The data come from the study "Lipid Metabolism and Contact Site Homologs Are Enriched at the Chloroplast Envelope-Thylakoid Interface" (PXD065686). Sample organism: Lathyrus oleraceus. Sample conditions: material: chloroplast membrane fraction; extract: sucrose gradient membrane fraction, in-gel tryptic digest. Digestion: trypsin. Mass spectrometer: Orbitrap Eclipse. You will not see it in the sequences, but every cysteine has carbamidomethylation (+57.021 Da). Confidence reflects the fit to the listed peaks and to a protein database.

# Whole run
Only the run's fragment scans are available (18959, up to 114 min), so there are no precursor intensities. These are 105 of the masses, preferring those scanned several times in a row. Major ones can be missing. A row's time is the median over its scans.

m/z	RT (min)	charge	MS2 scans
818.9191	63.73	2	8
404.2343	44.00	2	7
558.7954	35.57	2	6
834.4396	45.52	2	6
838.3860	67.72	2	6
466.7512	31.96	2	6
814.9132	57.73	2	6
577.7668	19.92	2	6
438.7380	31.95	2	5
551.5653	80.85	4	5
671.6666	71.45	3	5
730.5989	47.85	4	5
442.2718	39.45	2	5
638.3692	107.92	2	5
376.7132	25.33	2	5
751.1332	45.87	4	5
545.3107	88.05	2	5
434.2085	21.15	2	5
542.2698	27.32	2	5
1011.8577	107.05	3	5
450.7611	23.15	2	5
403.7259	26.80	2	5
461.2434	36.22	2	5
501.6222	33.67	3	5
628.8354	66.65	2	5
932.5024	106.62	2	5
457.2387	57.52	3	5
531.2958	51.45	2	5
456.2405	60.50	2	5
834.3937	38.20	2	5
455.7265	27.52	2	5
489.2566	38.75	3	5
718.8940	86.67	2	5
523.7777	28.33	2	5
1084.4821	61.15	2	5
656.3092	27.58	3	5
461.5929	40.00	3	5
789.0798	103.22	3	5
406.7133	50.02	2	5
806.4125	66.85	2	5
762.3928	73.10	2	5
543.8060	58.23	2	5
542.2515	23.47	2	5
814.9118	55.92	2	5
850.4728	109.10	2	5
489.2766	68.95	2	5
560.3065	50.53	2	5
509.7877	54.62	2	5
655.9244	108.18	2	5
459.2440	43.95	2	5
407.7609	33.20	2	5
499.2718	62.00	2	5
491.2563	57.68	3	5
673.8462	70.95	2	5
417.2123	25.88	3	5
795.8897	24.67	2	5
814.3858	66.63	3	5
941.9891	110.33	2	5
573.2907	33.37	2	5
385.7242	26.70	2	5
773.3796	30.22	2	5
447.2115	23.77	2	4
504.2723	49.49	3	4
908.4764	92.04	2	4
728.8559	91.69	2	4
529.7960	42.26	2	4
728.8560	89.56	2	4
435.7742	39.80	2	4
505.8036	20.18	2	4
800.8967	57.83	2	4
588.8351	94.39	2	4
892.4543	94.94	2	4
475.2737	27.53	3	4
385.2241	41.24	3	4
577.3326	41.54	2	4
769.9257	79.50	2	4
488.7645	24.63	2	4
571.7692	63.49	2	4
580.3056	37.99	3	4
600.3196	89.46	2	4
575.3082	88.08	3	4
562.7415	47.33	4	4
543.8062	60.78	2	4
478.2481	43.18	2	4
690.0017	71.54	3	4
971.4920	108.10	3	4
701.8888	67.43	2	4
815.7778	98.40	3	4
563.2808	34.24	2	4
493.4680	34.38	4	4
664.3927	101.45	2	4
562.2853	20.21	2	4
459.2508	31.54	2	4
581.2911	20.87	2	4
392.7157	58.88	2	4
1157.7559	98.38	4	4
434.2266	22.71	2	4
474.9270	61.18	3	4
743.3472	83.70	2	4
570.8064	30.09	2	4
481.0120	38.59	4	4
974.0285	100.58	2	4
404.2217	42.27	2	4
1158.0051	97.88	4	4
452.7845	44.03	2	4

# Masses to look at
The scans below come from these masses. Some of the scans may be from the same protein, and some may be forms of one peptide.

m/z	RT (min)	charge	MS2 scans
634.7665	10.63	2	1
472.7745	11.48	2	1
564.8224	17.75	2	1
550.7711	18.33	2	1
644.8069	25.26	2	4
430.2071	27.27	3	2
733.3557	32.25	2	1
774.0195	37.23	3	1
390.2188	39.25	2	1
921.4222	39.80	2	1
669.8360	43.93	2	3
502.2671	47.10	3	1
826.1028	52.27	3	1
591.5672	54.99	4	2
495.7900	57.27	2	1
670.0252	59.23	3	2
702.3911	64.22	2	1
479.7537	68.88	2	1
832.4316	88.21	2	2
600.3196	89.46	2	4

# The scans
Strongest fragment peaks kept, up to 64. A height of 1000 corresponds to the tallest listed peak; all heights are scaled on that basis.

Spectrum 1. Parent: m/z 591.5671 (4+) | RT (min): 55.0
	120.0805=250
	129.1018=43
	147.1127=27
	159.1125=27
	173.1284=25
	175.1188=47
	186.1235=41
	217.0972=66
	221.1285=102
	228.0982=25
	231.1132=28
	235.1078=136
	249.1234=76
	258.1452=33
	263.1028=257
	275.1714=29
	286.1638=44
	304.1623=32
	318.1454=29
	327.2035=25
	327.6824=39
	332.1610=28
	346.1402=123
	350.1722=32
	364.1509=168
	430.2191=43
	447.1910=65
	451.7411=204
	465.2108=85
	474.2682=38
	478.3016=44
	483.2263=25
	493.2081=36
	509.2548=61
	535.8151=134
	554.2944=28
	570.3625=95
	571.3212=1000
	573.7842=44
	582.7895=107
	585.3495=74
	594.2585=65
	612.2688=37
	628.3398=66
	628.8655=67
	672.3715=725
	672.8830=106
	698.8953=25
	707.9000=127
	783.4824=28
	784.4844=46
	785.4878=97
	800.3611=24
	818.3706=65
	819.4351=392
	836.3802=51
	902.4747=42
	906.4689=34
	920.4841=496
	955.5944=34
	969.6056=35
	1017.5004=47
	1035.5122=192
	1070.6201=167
Labelled peaks:
b2-H2O++: 120.08
y1-H2O+: 129.10
y1+: 147.11
y2-NH3+: 258.15
y2+: 275.17
internal VVQ: 327.20
internal FES-H2O: 346.14
internal FES: 364.15
y9++: 478.30
y10++: 535.82
y5+: 570.36
y11++: 585.35
y12++: 628.87
y14-H2O++: 698.90
y14++: 707.90
y7+: 785.49
b7-H2O+: 818.37
b7+: 836.38
y9+: 955.59
y10+: 1070.62
Proposed sequence: QKEFESSLASSVN(+0.98)GLSKPVVQK
P(correct): 0.99
Other possibilities: none
From: Inactive ATP-dependent zinc metalloprotease FTSHI 5 (KIW84_063900, A0A9D4WB26)

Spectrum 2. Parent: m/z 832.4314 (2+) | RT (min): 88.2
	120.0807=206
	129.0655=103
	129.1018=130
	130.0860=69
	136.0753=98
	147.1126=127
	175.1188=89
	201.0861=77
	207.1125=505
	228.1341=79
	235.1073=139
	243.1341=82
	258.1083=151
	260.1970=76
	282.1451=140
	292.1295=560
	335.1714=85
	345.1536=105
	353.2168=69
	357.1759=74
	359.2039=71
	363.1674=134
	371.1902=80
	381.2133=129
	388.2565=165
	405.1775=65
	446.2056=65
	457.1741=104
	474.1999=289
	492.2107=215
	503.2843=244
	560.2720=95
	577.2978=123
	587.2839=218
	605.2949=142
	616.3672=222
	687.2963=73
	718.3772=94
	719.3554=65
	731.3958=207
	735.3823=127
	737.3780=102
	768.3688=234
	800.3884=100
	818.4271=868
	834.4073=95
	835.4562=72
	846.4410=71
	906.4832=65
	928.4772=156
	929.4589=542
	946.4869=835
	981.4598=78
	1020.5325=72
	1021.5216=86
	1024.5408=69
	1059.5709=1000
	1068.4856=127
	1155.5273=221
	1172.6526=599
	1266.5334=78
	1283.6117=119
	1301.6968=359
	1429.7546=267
Labelled peaks:
immonium F: 120.08
internal GA: 129.07
y1-H2O+: 129.10
y1-NH3+: 130.09
y1+: 147.11
internal AE: 201.09
a2+: 207.11
b2+: 235.11
internal EL: 243.13
internal GAE: 258.11
y2+: 260.20
b3+: 292.13
a4+: 335.17
b4-H2O+: 345.15
internal IDQ: 357.18
b4+: 363.17
internal GAEL: 371.19
y3+: 388.26
internal FGAE: 405.18
b5-H2O+: 474.20
b5+: 492.21
y4+: 503.28
a6+: 577.30
b6-H2O+: 587.28
b6+: 605.29
y5+: 616.37
b7+: 718.38
y6+: 731.40
y7+: 818.43
b8+: 846.44
y8-H2O+: 928.48
y8-NH3+: 929.46
y8+: 946.49
y9+: 1059.57
y10+: 1172.65
y11+: 1301.70
y13+: 1429.75
Proposed sequence: SFGAELLQSDIDQIK
P(correct): 0.99
Other possibilities: none
From: Mitochondrial Rho GTPase (KIW84_061693, A0A9D4W4X0)

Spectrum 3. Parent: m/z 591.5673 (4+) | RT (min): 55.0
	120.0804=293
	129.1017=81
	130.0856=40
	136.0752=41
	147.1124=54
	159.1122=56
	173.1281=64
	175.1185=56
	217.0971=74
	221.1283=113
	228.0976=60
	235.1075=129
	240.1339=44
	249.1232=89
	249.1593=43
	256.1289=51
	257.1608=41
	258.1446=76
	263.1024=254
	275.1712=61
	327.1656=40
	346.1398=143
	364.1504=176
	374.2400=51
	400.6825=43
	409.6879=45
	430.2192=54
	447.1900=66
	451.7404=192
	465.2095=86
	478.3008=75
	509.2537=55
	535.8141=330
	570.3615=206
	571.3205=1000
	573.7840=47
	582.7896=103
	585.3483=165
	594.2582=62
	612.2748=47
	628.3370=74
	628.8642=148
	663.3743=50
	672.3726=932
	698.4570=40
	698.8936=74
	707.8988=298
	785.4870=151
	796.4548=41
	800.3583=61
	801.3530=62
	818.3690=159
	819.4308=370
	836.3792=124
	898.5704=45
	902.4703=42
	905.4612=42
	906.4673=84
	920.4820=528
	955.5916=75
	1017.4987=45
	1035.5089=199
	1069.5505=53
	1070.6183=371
The same precursor as scan 1 and at about the same time. Shared peaks include scan 1's y7+, y9+, y9++, y10+, y10++, y11++, y12++ and y14++.
Labelled peaks:
b2-H2O++: 120.08
y1-H2O+: 129.10
y1-NH3+: 130.09
y1+: 147.11
b2-NH3+: 240.13
b2+: 257.16
y2-NH3+: 258.14
y2+: 275.17
internal FES-H2O: 346.14
internal FES: 364.15
y3+: 374.24
b7-H2O++: 409.69
y9++: 478.30
y10++: 535.81
y5+: 570.36
y11++: 585.35
y12++: 628.86
y13-H2O++: 663.37
y6+: 698.46
y14-H2O++: 698.89
y14++: 707.90
y7+: 785.49
b7-H2O+: 818.37
b7+: 836.38
y8+: 898.57
y9+: 955.59
y10+: 1070.62
Proposed sequence: QKEFESSLASSVN(+0.98)GLSKPVVQK
P(correct): 0.99
Other possibilities: none
From: Inactive ATP-dependent zinc metalloprotease FTSHI 5 (KIW84_063900, A0A9D4WB26)

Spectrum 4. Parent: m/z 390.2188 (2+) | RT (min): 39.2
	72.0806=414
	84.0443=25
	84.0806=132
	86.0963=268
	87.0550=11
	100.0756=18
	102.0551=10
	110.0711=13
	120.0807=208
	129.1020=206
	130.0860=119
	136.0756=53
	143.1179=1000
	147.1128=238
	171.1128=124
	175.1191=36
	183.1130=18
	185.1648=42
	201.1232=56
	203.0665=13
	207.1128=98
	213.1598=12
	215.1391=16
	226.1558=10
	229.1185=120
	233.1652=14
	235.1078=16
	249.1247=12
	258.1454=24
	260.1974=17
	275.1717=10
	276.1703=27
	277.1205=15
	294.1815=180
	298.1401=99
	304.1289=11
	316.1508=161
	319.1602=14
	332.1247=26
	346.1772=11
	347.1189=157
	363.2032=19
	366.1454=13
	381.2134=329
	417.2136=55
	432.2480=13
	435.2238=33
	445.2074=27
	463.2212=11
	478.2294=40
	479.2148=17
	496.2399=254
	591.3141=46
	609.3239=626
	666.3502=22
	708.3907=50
Labelled peaks:
immonium V: 72.08
immonium K-NH3: 84.08
immonium L/I: 86.10
immonium F: 120.08
y1-H2O+: 129.10
y1-NH3+: 130.09
a2+: 143.12
y1+: 147.11
b2+: 171.11
internal VL-CO: 185.16
internal LD-CO: 201.12
internal DS: 203.07
internal SF-CO: 207.11
internal VL: 213.16
internal LD: 229.12
internal SF: 235.11
y2-H2O+: 276.17
y2+: 294.18
internal LDS-H2O: 298.14
internal LDS: 316.15
y3-H2O+: 363.20
y3+: 381.21
internal LDSF: 463.22
y4-H2O+: 478.23
y4-NH3+: 479.21
y4+: 496.24
y5-H2O+: 591.31
y5+: 609.32
y6+: 708.39
Proposed sequence: AVLDSFK
P(correct): 0.99
Other possibilities: none
From: Mitochondrial Rho GTPase (KIW84_061693, A0A9D4W4X0)

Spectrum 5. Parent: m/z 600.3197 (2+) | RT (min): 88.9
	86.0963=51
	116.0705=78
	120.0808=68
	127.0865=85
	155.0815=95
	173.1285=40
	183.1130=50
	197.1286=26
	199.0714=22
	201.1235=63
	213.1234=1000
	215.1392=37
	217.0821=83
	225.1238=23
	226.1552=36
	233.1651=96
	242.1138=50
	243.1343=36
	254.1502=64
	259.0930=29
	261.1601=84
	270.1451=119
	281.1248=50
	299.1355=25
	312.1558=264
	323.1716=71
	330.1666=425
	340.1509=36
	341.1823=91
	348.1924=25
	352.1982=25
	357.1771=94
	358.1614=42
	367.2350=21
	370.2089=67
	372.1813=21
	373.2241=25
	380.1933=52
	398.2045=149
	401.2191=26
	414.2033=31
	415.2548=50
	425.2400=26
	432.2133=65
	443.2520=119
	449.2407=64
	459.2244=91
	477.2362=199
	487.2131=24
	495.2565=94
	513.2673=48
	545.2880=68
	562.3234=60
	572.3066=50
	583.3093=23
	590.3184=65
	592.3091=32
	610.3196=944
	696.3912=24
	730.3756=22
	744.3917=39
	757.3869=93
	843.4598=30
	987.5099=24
Labelled peaks:
immonium L/I: 86.10
y1+: 116.07
immonium F: 120.08
internal PG-CO: 127.09
internal PG: 155.08
a2+: 173.13
b2-H2O+: 183.11
internal SE-H2O: 199.07
b2+: 201.12
y2+: 213.12
internal EL-CO: 215.14
internal SE: 217.08
internal EL-H2O: 225.12
internal LF-CO: 233.17
internal SGP: 242.11
internal EL: 243.13
internal PGV: 254.15
internal LF: 261.16
y3+: 270.15
b3-H2O+: 312.16
b3+: 330.17
internal PGVS: 341.18
y4+: 357.18
internal PGVSG: 398.20
internal FPGV: 401.22
a4+: 415.25
b4-H2O+: 425.24
b4+: 443.25
internal SELF: 477.24
y6-H2O+: 495.26
y6+: 513.27
a5+: 562.32
b5-H2O+: 572.31
b5+: 590.32
y7-H2O+: 592.31
y7+: 610.32
b7+: 744.39
y8+: 757.39
b8+: 843.46
b10+: 987.51
Proposed sequence: ISELFPGVSGPP
P(correct): 0.99
Other possibilities: none
From: Protein TIC 40, chloroplastic (TIC40, Q8GT66)

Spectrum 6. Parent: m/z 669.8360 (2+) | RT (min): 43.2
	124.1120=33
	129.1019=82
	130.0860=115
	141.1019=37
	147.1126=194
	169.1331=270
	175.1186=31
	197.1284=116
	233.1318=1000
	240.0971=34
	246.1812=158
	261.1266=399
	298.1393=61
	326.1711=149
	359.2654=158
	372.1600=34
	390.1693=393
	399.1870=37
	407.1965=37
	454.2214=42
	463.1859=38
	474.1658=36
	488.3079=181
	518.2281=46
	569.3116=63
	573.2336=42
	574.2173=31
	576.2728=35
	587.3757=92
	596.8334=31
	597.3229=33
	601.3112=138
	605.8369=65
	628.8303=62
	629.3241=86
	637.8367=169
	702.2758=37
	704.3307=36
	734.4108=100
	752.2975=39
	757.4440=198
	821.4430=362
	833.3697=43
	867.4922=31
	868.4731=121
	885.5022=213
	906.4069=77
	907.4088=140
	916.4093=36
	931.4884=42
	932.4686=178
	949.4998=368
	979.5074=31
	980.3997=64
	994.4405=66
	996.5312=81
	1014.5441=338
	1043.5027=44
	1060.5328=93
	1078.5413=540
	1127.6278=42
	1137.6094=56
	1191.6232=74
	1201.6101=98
Labelled peaks:
y1-H2O+: 129.10
y1-NH3+: 130.09
y1+: 147.11
b2-CH4SO+: 197.13
a2+: 233.13
y2+: 246.18
b2+: 261.13
b3-CH4SO+: 326.17
y3+: 359.27
b3-H2O+: 372.16
b3+: 390.17
internal SM(+15.99)VE: 463.19
y4+: 488.31
b4+: 518.23
y5+: 587.38
precursor-CH4SO++: 637.84
y6+: 734.41
b6+: 752.30
y7-CH4SO+: 757.44
y7+: 821.44
y8-CH4SO+: 885.50
b8-CH4SO+: 916.41
y8-H2O+: 931.49
y8-NH3+: 932.47
y8+: 949.50
b8+: 980.40
y9-CH4SO+: 1014.54
y9-H2O+: 1060.53
y9+: 1078.54
y10-CH4SO+: 1127.63
y10+: 1191.62
Proposed sequence: M(+15.99)LEQSM(+15.99)VELVK
P(correct): 0.99
Other possibilities: none
From: Inactive ATP-dependent zinc metalloprotease FTSHI 5 (KIW84_063900, A0A9D4WB26)

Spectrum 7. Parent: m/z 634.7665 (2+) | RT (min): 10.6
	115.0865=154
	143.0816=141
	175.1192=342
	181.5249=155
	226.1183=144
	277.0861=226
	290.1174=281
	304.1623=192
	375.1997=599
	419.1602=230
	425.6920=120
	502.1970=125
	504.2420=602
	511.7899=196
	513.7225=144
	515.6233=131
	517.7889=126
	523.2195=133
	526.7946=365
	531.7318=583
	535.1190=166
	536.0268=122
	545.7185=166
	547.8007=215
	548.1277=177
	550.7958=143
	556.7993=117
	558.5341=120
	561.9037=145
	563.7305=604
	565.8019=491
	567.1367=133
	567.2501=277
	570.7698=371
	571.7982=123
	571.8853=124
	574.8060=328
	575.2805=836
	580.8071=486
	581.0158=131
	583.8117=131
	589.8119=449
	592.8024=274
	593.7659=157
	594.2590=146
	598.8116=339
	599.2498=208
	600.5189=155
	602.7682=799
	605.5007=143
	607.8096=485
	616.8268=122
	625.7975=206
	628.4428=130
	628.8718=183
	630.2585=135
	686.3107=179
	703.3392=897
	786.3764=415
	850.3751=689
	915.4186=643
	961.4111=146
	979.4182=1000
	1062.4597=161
Labelled peaks:
a2+: 115.09
b2+: 143.08
y1+: 175.12
b3-CH4SO+: 226.12
b3+: 290.12
y2+: 304.16
y3+: 375.20
b4+: 419.16
y7++: 425.69
b5-CH4SO+: 502.20
y4+: 504.24
y9-CH4SO++: 531.73
y9++: 563.73
y10-CH4SO++: 567.25
y5+: 575.28
y10++: 599.25
precursor-CH4SO++: 602.77
b6-CH4SO+: 630.26
y6-NH3+: 686.31
y6+: 703.34
y7-CH4SO+: 786.38
y7+: 850.38
y8-CH4SO+: 915.42
y8-H2O+: 961.41
y8+: 979.42
y9-CH4SO+: 1062.46
Proposed sequence: AAM(+15.99)EM(+15.99)QAEAER
P(correct): 0.99
Other possibilities: none
From: Band 7 domain-containing protein (KIW84_052216, A0A9D5AEM3)

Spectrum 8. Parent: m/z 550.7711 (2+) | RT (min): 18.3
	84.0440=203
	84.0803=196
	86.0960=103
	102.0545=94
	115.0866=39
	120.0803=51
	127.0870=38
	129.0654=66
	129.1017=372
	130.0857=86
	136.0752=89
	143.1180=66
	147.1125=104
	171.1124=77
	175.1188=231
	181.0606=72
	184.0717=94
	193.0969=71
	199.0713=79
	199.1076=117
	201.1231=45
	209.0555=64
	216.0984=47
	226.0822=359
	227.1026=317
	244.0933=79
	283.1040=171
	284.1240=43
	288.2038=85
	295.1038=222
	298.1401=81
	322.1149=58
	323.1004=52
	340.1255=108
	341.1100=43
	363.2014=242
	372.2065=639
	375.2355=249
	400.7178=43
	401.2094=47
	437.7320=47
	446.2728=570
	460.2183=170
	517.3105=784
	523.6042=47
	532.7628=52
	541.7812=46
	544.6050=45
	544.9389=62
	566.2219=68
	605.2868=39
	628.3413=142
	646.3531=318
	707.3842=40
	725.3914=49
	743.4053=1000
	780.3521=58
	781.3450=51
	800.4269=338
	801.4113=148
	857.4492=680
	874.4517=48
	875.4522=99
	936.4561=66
Labelled peaks:
immonium E-H2O: 84.04
immonium L/I: 86.10
a1+: 102.05
y1+: 175.12
internal PE-CO: 199.11
internal SL: 201.12
a2+: 216.10
b2-H2O+: 226.08
internal PE: 227.10
b2+: 244.09
b3-H2O+: 283.10
internal GPE: 284.12
y2+: 288.20
internal PEA: 298.14
b4-H2O+: 340.13
b4-NH3+: 341.11
y7-H2O++: 363.20
y7++: 372.21
y3+: 375.24
y8++: 400.72
y4+: 446.27
y5+: 517.31
b6-H2O+: 566.22
y6-H2O+: 628.34
y6+: 646.35
y7-H2O+: 725.39
y7+: 743.41
y8+: 800.43
y9+: 857.45
Proposed sequence: ENGGPEAASLR
P(correct): 0.99
Other possibilities: none
From: Band 7 domain-containing protein (KIW84_052216, A0A9D5AEM3)

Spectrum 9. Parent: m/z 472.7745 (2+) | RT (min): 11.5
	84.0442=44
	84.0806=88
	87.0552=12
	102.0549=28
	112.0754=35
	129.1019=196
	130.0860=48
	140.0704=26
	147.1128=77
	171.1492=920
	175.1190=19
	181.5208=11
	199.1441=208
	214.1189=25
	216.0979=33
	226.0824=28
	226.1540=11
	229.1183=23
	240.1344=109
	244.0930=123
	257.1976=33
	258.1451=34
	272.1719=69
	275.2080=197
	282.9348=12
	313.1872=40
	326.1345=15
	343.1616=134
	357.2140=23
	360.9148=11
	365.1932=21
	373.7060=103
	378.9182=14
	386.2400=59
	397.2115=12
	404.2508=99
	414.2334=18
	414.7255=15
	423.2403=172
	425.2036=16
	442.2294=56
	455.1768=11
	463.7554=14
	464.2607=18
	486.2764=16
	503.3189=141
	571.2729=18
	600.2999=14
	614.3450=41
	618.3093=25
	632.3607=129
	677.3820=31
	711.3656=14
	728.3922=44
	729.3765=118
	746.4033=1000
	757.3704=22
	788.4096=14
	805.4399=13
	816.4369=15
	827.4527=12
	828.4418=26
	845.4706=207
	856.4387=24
Labelled peaks:
immonium E-H2O: 84.04
immonium K-NH3: 84.08
immonium N: 87.06
immonium E: 102.05
y1-H2O+: 129.10
y1-NH3+: 130.09
y1+: 147.11
a2+: 171.15
b2+: 199.14
internal VN: 214.12
internal NE-CO: 216.10
internal NE-H2O: 226.08
internal EV: 229.12
internal EK-H2O: 240.13
internal NE: 244.09
y2-H2O+: 257.20
internal EK: 258.15
y2+: 275.21
b3+: 313.19
internal VNE: 343.16
internal VEK: 357.21
y6-NH3++: 365.19
y6++: 373.71
y3-H2O+: 386.24
y3+: 404.25
y7-H2O++: 414.23
y7-NH3++: 414.73
y7++: 423.24
b4-NH3+: 425.20
b4+: 442.23
precursor-NH3++: 464.26
y4+: 503.32
y5-H2O+: 614.35
y5+: 632.36
y6-H2O+: 728.39
y6-NH3+: 729.38
y6+: 746.40
y7-NH3+: 828.44
y7+: 845.47
Proposed sequence: VVNEVEKK
P(correct): 0.99
Other possibilities: none
From: Inactive ATP-dependent zinc metalloprotease FTSHI 5 (KIW84_063900, A0A9D4WB26)

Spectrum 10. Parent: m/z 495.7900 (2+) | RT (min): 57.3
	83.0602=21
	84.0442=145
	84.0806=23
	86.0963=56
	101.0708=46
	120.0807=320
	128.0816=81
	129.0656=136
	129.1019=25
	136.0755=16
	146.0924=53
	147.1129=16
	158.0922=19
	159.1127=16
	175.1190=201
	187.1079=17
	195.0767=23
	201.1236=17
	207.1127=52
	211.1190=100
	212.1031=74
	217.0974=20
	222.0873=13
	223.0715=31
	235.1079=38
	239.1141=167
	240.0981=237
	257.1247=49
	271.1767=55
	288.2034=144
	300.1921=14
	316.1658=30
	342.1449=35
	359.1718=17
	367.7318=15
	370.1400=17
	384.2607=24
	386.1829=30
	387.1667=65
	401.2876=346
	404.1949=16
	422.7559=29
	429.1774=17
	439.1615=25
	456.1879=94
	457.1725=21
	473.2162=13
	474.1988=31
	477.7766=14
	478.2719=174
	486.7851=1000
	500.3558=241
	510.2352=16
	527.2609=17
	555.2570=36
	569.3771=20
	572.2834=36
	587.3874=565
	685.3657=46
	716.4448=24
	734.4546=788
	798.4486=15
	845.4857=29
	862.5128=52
Labelled peaks:
immonium Q-NH3: 84.04
immonium L/I: 86.10
a1+: 101.07
immonium F: 120.08
y1-NH3+: 158.09
internal SV-CO: 159.11
y1+: 175.12
internal SV: 187.11
internal FS-CO: 207.11
internal FS-H2O: 217.10
internal FS: 235.11
b2-H2O+: 239.11
b2-NH3+: 240.10
b2+: 257.12
y2-NH3+: 271.18
y2+: 288.20
internal SVI: 300.19
y6++: 367.73
y3-NH3+: 384.26
b3-H2O+: 386.18
b3-NH3+: 387.17
y3+: 401.29
b3+: 404.19
y7-H2O++: 422.76
b4-H2O+: 473.22
b4-NH3+: 474.20
precursor-H2O++: 486.79
y4+: 500.36
y5-H2O+: 569.38
b5-H2O+: 572.28
y5+: 587.39
b6-H2O+: 685.37
y6-H2O+: 716.44
y6+: 734.45
b7-H2O+: 798.45
y7-NH3+: 845.49
y7+: 862.51
Proposed sequence: QQFSVILR
P(correct): 0.99
Other possibilities: none
From: Inactive ATP-dependent zinc metalloprotease FTSHI 5 (KIW84_063900, A0A9D4WB26)

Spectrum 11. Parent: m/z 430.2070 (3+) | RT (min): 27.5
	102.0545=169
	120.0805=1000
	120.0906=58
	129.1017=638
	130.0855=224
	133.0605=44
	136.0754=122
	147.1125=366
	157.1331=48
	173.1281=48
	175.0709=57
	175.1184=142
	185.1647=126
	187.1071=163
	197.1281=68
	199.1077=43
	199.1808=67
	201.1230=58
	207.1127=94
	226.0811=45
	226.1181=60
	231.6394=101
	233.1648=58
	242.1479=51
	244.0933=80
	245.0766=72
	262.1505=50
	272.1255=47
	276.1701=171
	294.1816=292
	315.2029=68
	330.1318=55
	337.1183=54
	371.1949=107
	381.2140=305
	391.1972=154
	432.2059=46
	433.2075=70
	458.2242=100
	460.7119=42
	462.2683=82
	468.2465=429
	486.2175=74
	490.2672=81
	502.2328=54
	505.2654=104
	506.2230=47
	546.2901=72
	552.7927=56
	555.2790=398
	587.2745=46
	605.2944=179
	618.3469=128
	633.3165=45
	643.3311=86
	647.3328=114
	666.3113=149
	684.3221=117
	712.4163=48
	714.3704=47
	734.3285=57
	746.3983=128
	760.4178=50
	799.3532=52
Labelled peaks:
immonium E: 102.05
immonium F: 120.08
y1-H2O+: 129.10
y1-NH3+: 130.09
y1+: 147.11
internal SS: 175.07
internal DE: 245.08
b2+: 276.17
y2+: 294.18
internal DVD: 330.13
y3+: 381.21
b3+: 391.20
internal KDVD: 458.22
a4+: 462.27
y4+: 468.25
b4+: 490.27
y5+: 555.28
b5+: 605.29
y6-H2O+: 666.31
y6+: 684.32
y7+: 799.35
Proposed sequence: FKDVDESSSFK
P(correct): 0.99
Other possibilities: none
From: Protein TIC 40, chloroplastic (TIC40, Q8GT66)

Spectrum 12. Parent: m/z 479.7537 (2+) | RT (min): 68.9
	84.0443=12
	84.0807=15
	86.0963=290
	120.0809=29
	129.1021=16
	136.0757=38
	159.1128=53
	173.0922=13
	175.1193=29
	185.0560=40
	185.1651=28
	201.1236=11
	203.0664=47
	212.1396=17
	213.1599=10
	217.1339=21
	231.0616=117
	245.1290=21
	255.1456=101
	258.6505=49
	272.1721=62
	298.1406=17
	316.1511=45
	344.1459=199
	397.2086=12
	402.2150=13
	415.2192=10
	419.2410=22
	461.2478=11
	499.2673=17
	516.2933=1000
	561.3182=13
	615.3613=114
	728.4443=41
Labelled peaks:
immonium L/I: 86.10
immonium F: 120.08
y1+: 175.12
internal LV-CO: 185.17
a2+: 203.07
internal LV: 213.16
internal PF-CO: 217.13
b2+: 231.06
internal PF: 245.13
y2-NH3+: 255.15
y4++: 258.65
y2+: 272.17
a3+: 316.15
b3+: 344.15
y3-NH3+: 402.22
y3+: 419.24
y4-NH3+: 499.27
y4+: 516.29
y5+: 615.36
y6+: 728.44
Proposed sequence: DDLVPFPR
P(correct): 0.99
Other possibilities: none
From: Mitochondrial Rho GTPase (KIW84_061693, A0A9D4W4X0)

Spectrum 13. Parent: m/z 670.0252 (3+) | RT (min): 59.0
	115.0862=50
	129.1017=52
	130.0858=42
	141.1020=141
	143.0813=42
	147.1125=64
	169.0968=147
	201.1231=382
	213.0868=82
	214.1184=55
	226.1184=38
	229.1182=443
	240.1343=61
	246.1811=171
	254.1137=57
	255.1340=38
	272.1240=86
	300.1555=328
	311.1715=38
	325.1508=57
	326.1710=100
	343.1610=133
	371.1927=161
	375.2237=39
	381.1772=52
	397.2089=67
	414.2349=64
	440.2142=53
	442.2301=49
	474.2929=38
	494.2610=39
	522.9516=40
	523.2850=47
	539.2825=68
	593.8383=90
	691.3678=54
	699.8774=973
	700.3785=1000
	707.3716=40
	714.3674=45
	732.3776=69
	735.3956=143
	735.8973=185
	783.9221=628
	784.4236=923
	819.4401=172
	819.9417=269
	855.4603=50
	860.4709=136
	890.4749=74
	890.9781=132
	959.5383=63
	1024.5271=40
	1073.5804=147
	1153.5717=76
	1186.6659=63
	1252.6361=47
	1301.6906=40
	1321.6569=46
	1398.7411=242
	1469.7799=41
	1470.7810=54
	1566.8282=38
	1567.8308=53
Labelled peaks:
internal AA-CO: 115.09
y1-H2O+: 129.10
y1-NH3+: 130.09
internal AP-CO: 141.10
internal AA: 143.08
y1+: 147.11
internal AP: 169.10
a2+: 201.12
internal PD: 213.09
internal NV: 214.12
b2+: 229.12
internal AAP: 240.13
y2+: 246.18
internal EAA-H2O: 254.11
internal EAA: 272.12
b3+: 300.16
internal AAAP: 311.17
internal PDI: 326.17
internal DIN: 343.16
b4+: 371.19
y3+: 375.22
internal PAPD: 381.18
internal APDI: 397.21
a5+: 414.23
internal PDIN: 440.21
b5+: 442.23
y4+: 474.29
internal PAPDI: 494.26
b6+: 539.28
y10++: 593.84
y12-NH3++: 691.37
y12++: 699.88
y12++ iso1: 700.38
b8+: 707.37
y6-H2O+: 714.37
y6+: 732.38
y13++: 735.40
y13++ iso1: 735.90
y14++: 783.92
y14++ iso1: 784.42
y15++: 819.44
y15++ iso1: 819.94
y7+: 860.47
y17++: 890.47
y17++ iso1: 890.98
y8+: 959.54
y9+: 1073.58
y10+: 1186.67
y11+: 1301.69
y12+: 1398.74
y13+: 1469.78
y13+ iso1: 1470.78
y14+: 1566.83
y14+ iso1: 1567.83
Proposed sequence: VEAAAPAPDINVKEEVEVK
P(correct): 0.99
Other possibilities: none
From: Protein TIC 40, chloroplastic (TIC40, Q8GT66)

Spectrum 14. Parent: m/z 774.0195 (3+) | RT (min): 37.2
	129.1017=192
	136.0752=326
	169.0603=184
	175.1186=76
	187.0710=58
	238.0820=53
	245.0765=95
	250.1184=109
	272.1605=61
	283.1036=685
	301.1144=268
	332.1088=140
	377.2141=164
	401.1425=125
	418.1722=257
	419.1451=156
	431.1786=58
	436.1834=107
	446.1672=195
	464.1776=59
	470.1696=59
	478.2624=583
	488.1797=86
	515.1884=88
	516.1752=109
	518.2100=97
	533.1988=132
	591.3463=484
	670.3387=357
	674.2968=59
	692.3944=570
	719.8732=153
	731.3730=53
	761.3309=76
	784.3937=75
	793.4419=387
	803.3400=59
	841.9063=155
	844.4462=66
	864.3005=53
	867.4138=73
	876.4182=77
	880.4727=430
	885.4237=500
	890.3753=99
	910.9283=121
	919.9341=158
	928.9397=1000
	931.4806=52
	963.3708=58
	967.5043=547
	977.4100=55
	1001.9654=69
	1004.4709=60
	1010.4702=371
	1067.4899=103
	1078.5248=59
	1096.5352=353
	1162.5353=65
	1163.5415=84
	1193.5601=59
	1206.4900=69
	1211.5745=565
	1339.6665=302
Labelled peaks:
immonium Y: 136.08
b2-H2O+: 169.06
y1+: 175.12
b2+: 187.07
internal DE: 245.08
b3-H2O+: 283.10
b3+: 301.11
internal SDE: 332.11
y3+: 377.21
internal SDEV: 431.18
a4+: 436.18
b4-H2O+: 446.17
b4+: 464.18
y4+: 478.26
b5-H2O+: 533.20
y5+: 591.35
y12++: 670.34
y6+: 692.39
y13++: 719.87
y14++: 784.39
y7+: 793.44
y15++: 841.91
b8-H2O+: 864.30
y16-H2O++: 876.42
y8+: 880.47
y16++: 885.42
y17-H2O++: 919.93
y17++: 928.94
b9-H2O+: 963.37
y9+: 967.50
y18-NH3++: 1001.97
y18++: 1010.47
y19++: 1067.49
y11-H2O+: 1193.56
b11-H2O+: 1206.49
y11+: 1211.57
y12+: 1339.67
Proposed sequence: EGNYSSDEVKDESSTTLTTTR
P(correct): 0.99
Other possibilities: none
From: Band 7 domain-containing protein (KIW84_052216, A0A9D5AEM3)

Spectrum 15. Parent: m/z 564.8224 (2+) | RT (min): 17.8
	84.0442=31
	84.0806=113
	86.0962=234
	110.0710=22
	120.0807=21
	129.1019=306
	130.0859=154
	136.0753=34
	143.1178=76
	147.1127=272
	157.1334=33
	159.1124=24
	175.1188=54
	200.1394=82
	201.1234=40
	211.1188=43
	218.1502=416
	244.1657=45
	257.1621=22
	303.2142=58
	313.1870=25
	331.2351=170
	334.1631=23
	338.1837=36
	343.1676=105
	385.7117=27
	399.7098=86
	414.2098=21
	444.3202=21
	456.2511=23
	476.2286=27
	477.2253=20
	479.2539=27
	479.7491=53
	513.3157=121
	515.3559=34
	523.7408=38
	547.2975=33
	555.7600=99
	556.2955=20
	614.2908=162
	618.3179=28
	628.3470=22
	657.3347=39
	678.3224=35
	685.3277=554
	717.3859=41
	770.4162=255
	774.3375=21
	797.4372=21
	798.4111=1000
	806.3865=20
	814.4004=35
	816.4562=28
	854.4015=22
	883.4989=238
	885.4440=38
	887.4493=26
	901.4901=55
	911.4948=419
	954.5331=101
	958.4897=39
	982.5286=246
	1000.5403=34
Labelled peaks:
immonium E-H2O: 84.04
immonium K-NH3: 84.08
immonium L/I: 86.10
y1-H2O+: 129.10
y1-NH3+: 130.09
y1+: 147.11
y2-H2O+: 200.14
y2-NH3+: 201.12
b2-NH3+: 211.12
y2+: 218.15
y3+: 331.24
b7-H2O++: 334.16
b7++: 343.17
b8++: 399.71
b4+: 414.21
y4+: 444.32
b9++: 456.25
y5+: 515.36
b6+: 614.29
a7+: 657.33
b7+: 685.33
a8+: 770.42
b8+: 798.41
a9+: 883.50
b9+: 911.49
a10+: 954.53
b10+: 982.53
Proposed sequence: ARGEAEAIIAK
P(correct): 0.99
Other possibilities: none
From: Band 7 domain-containing protein (KIW84_052216, A0A9D5AEM3)

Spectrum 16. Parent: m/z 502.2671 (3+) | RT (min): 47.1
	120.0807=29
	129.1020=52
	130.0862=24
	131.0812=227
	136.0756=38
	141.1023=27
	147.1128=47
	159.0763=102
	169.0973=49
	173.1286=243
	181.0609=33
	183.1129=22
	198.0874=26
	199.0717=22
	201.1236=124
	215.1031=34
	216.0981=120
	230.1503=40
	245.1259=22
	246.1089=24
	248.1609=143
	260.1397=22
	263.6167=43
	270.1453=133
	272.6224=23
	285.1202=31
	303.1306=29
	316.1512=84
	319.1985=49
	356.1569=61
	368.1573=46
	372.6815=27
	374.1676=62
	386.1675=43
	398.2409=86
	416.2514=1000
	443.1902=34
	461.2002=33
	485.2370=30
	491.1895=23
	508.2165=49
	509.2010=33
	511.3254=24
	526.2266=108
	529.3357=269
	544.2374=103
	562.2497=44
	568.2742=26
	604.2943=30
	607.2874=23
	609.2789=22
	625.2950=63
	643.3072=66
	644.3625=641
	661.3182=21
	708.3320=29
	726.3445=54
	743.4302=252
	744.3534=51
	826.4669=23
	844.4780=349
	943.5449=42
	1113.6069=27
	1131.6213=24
Labelled peaks:
y1-H2O+: 129.10
y1-NH3+: 130.09
a2+: 131.08
internal PA-CO: 141.10
y1+: 147.11
b2+: 159.08
internal PA: 169.10
internal TV-CO: 173.13
internal TV-H2O: 183.11
internal SQ-H2O: 198.09
internal TV: 201.12
internal VD: 215.10
internal SQ: 216.10
y2-H2O+: 230.15
b3+: 246.11
y2+: 248.16
internal PAT: 270.15
internal SQS-H2O: 285.12
internal SQS: 303.13
internal TVD: 316.15
y3+: 319.20
b4-H2O+: 356.16
b4+: 374.17
y4-H2O+: 398.24
y4+: 416.25
b5-H2O+: 443.19
b5+: 461.20
y5-H2O+: 511.33
y5+: 529.34
b6-H2O+: 544.24
b6+: 562.25
b7-H2O+: 643.31
y6+: 644.36
b7+: 661.32
y7+: 743.43
b8-H2O+: 744.35
y8-H2O+: 826.47
y8+: 844.48
y9+: 943.54
y11-H2O+: 1113.61
y11+: 1131.62
Proposed sequence: SASQSTVTVDIPATK
P(correct): 0.99
Other possibilities: none
From: Protein TIC 40, chloroplastic (TIC40, Q8GT66)

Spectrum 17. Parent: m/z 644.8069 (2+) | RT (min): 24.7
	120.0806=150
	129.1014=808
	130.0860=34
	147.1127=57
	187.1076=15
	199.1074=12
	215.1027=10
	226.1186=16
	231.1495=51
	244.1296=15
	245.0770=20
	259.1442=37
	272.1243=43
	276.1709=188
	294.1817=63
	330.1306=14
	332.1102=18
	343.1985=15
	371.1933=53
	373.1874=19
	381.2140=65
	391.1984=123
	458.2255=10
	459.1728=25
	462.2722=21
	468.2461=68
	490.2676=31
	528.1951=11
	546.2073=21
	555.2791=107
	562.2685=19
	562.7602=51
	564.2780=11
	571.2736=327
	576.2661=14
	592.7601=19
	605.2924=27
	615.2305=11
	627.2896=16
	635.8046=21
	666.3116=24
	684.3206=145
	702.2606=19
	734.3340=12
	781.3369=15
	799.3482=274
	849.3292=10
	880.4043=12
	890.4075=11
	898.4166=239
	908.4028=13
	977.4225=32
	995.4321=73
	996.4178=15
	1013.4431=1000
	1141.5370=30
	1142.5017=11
The same neutral mass as scan 11, in a different charge state, but 3 min earlier. The peaks in common include scan 11's b5+, y1+, y2+, y3+, y4+, y5+, y6+ and y7+.
Labelled peaks:
immonium F: 120.08
y1-H2O+: 129.10
y1-NH3+: 130.09
y1+: 147.11
internal DV-CO: 187.11
internal DV: 215.10
internal KD: 244.13
internal DE: 245.08
b2-NH3+: 259.14
b2+: 276.17
y2+: 294.18
internal DVD: 330.13
internal DES: 332.11
internal KDV: 343.20
b3-H2O+: 373.19
y3+: 381.21
b3+: 391.20
internal KDVD: 458.23
internal DVDE: 459.17
a4+: 462.27
y4+: 468.25
b4+: 490.27
y5+: 555.28
y10-H2O++: 562.27
y10-NH3++: 562.76
y10++: 571.27
b5+: 605.29
precursor-H2O++: 635.80
y6-H2O+: 666.31
y6+: 684.32
b6+: 734.33
y7-H2O+: 781.34
y7+: 799.35
y8-H2O+: 880.40
y8+: 898.42
b8+: 908.40
b9-H2O+: 977.42
b9+: 995.43
y9-NH3+: 996.42
y9+: 1013.44
y10+: 1141.54
b10+: 1142.50
Proposed sequence: FKDVDESSSFK
P(correct): 0.99
Other possibilities: none
From: Protein TIC 40, chloroplastic (TIC40, Q8GT66)

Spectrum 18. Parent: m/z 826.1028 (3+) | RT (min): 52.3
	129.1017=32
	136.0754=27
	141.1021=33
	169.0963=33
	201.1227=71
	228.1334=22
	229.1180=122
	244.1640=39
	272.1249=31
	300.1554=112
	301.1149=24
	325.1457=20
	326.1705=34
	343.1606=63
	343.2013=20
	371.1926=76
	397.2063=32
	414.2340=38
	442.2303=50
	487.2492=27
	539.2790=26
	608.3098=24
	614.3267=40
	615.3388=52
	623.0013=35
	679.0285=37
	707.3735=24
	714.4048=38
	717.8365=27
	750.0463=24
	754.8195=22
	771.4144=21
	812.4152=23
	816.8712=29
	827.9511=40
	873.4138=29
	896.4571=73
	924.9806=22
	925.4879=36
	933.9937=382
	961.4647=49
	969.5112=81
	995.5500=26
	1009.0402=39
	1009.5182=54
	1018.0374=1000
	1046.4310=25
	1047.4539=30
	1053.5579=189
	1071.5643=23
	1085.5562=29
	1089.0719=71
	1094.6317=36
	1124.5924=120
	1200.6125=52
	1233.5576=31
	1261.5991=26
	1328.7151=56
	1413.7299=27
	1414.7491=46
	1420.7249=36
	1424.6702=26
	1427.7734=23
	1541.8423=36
Compared with scan 13, this peptide measures about 468.23 Da heavier. The peaks in common include that scan's b2+, b3+, b4+, b5+, b6+ and b8+. Shifted by that mass: that scan's y1+ to 615.34 (y5+ here), y2+ to 714.40 (y6+ here), y6+ to 1200.61 (y10+ here), y7+ to 1328.72 (y11+ here), y8+ to 1427.77 (y12+ here).
Labelled peaks:
y1-H2O+: 129.10
internal AP-CO: 141.10
internal AP: 169.10
a2+: 201.12
internal IN: 228.13
b2+: 229.12
y2+: 244.16
internal EAA: 272.12
b3+: 300.16
internal PDI: 326.17
internal DIN: 343.16
b4+: 371.19
internal APDI: 397.21
a5+: 414.23
b5+: 442.23
y4+: 487.25
b6+: 539.28
y5+: 615.34
b8+: 707.37
y6+: 714.40
y13++: 771.41
y14++: 827.95
y16-H2O++: 924.98
y8-NH3+: 925.49
y16++: 933.99
y17++: 969.51
y18-H2O++: 1009.04
y18-NH3++: 1009.52
y18++: 1018.04
y19++: 1053.56
y9+: 1071.56
y20++: 1089.07
y21++: 1124.59
y10+: 1200.61
y11+: 1328.72
y12+: 1427.77
Proposed sequence: VEAAAPAPDINVKEEVEVKNEPK
P(correct): 0.99
Other possibilities: none
From: Protein TIC 40, chloroplastic (TIC40, Q8GT66)

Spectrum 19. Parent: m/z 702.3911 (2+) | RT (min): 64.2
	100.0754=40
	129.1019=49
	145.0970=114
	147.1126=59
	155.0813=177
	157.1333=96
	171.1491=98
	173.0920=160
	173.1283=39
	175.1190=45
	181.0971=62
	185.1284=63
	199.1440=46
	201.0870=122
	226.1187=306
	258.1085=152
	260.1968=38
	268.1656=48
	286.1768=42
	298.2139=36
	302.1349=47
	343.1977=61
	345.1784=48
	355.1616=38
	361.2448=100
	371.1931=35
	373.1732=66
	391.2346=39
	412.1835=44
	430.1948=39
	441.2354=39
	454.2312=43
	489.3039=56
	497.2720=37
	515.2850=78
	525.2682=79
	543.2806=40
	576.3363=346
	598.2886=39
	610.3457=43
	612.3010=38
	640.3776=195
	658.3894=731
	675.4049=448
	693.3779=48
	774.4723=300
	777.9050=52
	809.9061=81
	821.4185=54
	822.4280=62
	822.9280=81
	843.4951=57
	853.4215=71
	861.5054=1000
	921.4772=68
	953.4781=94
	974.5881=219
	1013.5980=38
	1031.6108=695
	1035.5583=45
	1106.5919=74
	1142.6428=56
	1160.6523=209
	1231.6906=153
Labelled peaks:
y1-H2O+: 129.10
a2+: 145.10
y1+: 147.11
b2-H2O+: 155.08
internal VV-CO: 171.15
b2+: 173.09
internal VV: 199.14
internal AE: 201.09
b3-H2O+: 226.12
internal AEG: 258.11
y2+: 260.20
internal SVV-H2O: 268.17
internal SVV: 286.18
internal TAE: 302.13
internal QTL: 343.20
a4+: 345.18
b4-H2O+: 355.16
y3+: 361.24
internal AEGL: 371.19
b4+: 373.17
b5-H2O+: 412.18
b5+: 430.19
y4+: 489.30
a6+: 515.29
b6-H2O+: 525.27
b6+: 543.28
y5+: 576.34
b7-H2O+: 612.30
y6+: 675.40
y7+: 774.47
y8-H2O+: 843.50
y8+: 861.51
y9+: 974.59
y10-H2O+: 1013.60
y10+: 1031.61
y11-H2O+: 1142.64
y11+: 1160.65
y12+: 1231.69
Proposed sequence: ATAEGLSVVSQTLK
P(correct): 0.99
Other possibilities: none
From: Band 7 domain-containing protein (KIW84_052216, A0A9D5AEM3)

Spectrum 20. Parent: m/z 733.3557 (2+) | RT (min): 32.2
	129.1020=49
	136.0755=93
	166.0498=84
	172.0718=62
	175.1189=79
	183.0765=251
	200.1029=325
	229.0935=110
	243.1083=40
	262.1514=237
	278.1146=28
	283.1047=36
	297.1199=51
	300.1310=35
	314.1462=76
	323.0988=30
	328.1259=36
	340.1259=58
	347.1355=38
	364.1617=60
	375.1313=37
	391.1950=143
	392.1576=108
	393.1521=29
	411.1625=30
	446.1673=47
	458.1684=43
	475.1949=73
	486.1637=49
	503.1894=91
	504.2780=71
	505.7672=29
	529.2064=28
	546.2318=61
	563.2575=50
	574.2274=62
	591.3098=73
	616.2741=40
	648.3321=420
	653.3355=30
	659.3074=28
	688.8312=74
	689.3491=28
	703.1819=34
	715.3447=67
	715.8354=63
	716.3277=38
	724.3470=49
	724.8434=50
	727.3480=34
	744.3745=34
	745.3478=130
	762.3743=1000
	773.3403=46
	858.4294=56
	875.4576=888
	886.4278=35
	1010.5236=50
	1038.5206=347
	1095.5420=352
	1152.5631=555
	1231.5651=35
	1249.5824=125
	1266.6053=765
Labelled peaks:
immonium Y: 136.08
internal NG: 172.07
y1+: 175.12
b2-NH3+: 183.08
b2+: 200.10
internal NGG: 229.09
internal QN: 243.11
y2+: 262.15
internal GGY: 278.11
b3-NH3+: 297.12
internal QNG: 300.13
b3+: 314.15
y3+: 391.20
internal NGGY: 392.16
b5-NH3+: 411.16
y4+: 504.28
b6-NH3+: 574.23
y5+: 591.31
y6+: 648.33
y13-H2O++: 688.83
precursor-H2O++: 724.35
precursor-NH3++: 724.84
y7-NH3+: 745.35
y7+: 762.37
y8-NH3+: 858.43
y8+: 875.46
y9+: 1038.52
y10+: 1095.54
y11+: 1152.56
y12-NH3+: 1249.58
y12+: 1266.61
Proposed sequence: AQNGGYINGSIESR
P(correct): 0.99
Other possibilities: none
From: Inactive ATP-dependent zinc metalloprotease FTSHI 5 (KIW84_063900, A0A9D4WB26)

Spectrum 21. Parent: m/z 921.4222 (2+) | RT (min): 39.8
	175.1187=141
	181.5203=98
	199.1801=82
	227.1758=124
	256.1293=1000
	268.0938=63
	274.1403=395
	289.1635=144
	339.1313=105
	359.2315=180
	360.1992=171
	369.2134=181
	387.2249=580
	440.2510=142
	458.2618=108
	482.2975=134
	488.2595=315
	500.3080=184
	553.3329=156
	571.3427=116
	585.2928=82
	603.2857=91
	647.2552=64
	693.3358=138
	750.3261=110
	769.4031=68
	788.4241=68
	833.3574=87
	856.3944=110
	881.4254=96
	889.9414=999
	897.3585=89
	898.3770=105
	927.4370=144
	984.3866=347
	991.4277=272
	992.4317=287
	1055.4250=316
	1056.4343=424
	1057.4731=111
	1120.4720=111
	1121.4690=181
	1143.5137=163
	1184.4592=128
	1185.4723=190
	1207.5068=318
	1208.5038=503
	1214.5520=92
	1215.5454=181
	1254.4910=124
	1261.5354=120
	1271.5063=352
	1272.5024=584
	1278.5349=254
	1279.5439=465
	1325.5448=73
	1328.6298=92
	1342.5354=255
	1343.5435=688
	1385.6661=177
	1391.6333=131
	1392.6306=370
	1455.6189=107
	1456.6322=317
Labelled peaks:
y1+: 175.12
b3-H2O+: 256.13
b3+: 274.14
y2+: 289.16
a4+: 359.23
y3+: 360.20
b4-H2O+: 369.21
b4+: 387.22
b5-H2O+: 482.30
y4+: 488.26
b5+: 500.31
b6-H2O+: 553.33
b6+: 571.34
y5+: 603.29
y6+: 750.33
b8-H2O+: 769.40
y7-CH4SO+: 833.36
y7+: 897.36
y8+: 984.39
y9-CH4SO+: 991.43
y9-CH4SO+ iso1: 992.43
y9+: 1055.43
y10-CH4SO+: 1120.47
y10+: 1184.46
y11-CH4SO+: 1207.51
y11+: 1271.51
y12-CH4SO+: 1278.53
y12+: 1342.54
y13+: 1455.62
Proposed sequence: SSVILASEASM(+15.99)M(+15.99)DQANR
P(correct): 0.99
Other possibilities: none
From: Band 7 domain-containing protein (KIW84_052216, A0A9D5AEM3)

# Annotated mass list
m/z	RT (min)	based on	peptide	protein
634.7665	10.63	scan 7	AAM(+15.99)EM(+15.99)QAEAER	Band 7 domain-containing protein (A0A9D5AEM3)
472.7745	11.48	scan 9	VVNEVEKK	Inactive ATP-dependent zinc metalloprotease FTSHI 5 (A0A9D4WB26)
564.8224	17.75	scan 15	ARGEAEAIIAK	Band 7 domain-containing protein (A0A9D5AEM3)
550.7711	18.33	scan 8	ENGGPEAASLR	Band 7 domain-containing protein (A0A9D5AEM3)
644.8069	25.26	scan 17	FKDVDESSSFK	TIC40
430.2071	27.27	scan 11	FKDVDESSSFK	TIC40
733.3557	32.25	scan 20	AQNGGYINGSIESR	Inactive ATP-dependent zinc metalloprotease FTSHI 5 (A0A9D4WB26)
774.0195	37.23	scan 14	EGNYSSDEVKDESSTTLTTTR	Band 7 domain-containing protein (A0A9D5AEM3)
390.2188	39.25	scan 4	AVLDSFK	Mitochondrial Rho GTPase (A0A9D4W4X0)
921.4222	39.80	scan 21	SSVILASEASM(+15.99)M(+15.99)DQANR	Band 7 domain-containing protein (A0A9D5AEM3)
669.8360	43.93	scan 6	M(+15.99)LEQSM(+15.99)VELVK	Inactive ATP-dependent zinc metalloprotease FTSHI 5 (A0A9D4WB26)
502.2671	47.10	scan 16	SASQSTVTVDIPATK	TIC40
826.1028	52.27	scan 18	VEAAAPAPDINVKEEVEVKNEPK	TIC40
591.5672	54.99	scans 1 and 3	QKEFESSLASSVN(+0.98)GLSKPVVQK	Inactive ATP-dependent zinc metalloprotease FTSHI 5 (A0A9D4WB26)
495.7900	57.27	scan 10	QQFSVILR	Inactive ATP-dependent zinc metalloprotease FTSHI 5 (A0A9D4WB26)
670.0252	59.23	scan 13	VEAAAPAPDINVKEEVEVK	TIC40
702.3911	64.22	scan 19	ATAEGLSVVSQTLK	Band 7 domain-containing protein (A0A9D5AEM3)
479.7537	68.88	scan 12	DDLVPFPR	Mitochondrial Rho GTPase (A0A9D4W4X0)
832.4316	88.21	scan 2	SFGAELLQSDIDQIK	Mitochondrial Rho GTPase (A0A9D4W4X0)
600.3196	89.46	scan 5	ISELFPGVSGPP	TIC40

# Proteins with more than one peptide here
- Scans 1, 3, 6, 9, 10 and 20: 5 peptides of Inactive ATP-dependent zinc metalloprotease FTSHI 5 (KIW84_063900, A0A9D4WB26). These scans cover residues 223-241, 292-313, 499-506 and 1042-1055 of its 1222 residues.
- Scans 2, 4 and 12: 3 peptides of Mitochondrial Rho GTPase (KIW84_061693, A0A9D4W4X0). These scans cover residues 226-240 and 543-557 of its 640 residues.
- Scans 5, 11, 13, 16, 17 and 18: 5 peptides of Protein TIC 40, chloroplastic (TIC40, Q8GT66). These scans cover residues 185-222, 243-253 and 425-436 of its 436 residues.
- Scans 7, 8, 14, 15, 19 and 21: 6 peptides of Band 7 domain-containing protein (KIW84_052216, A0A9D5AEM3). These scans cover residues 216-226, 251-278, 281-305 and 369-389 of its 409 residues.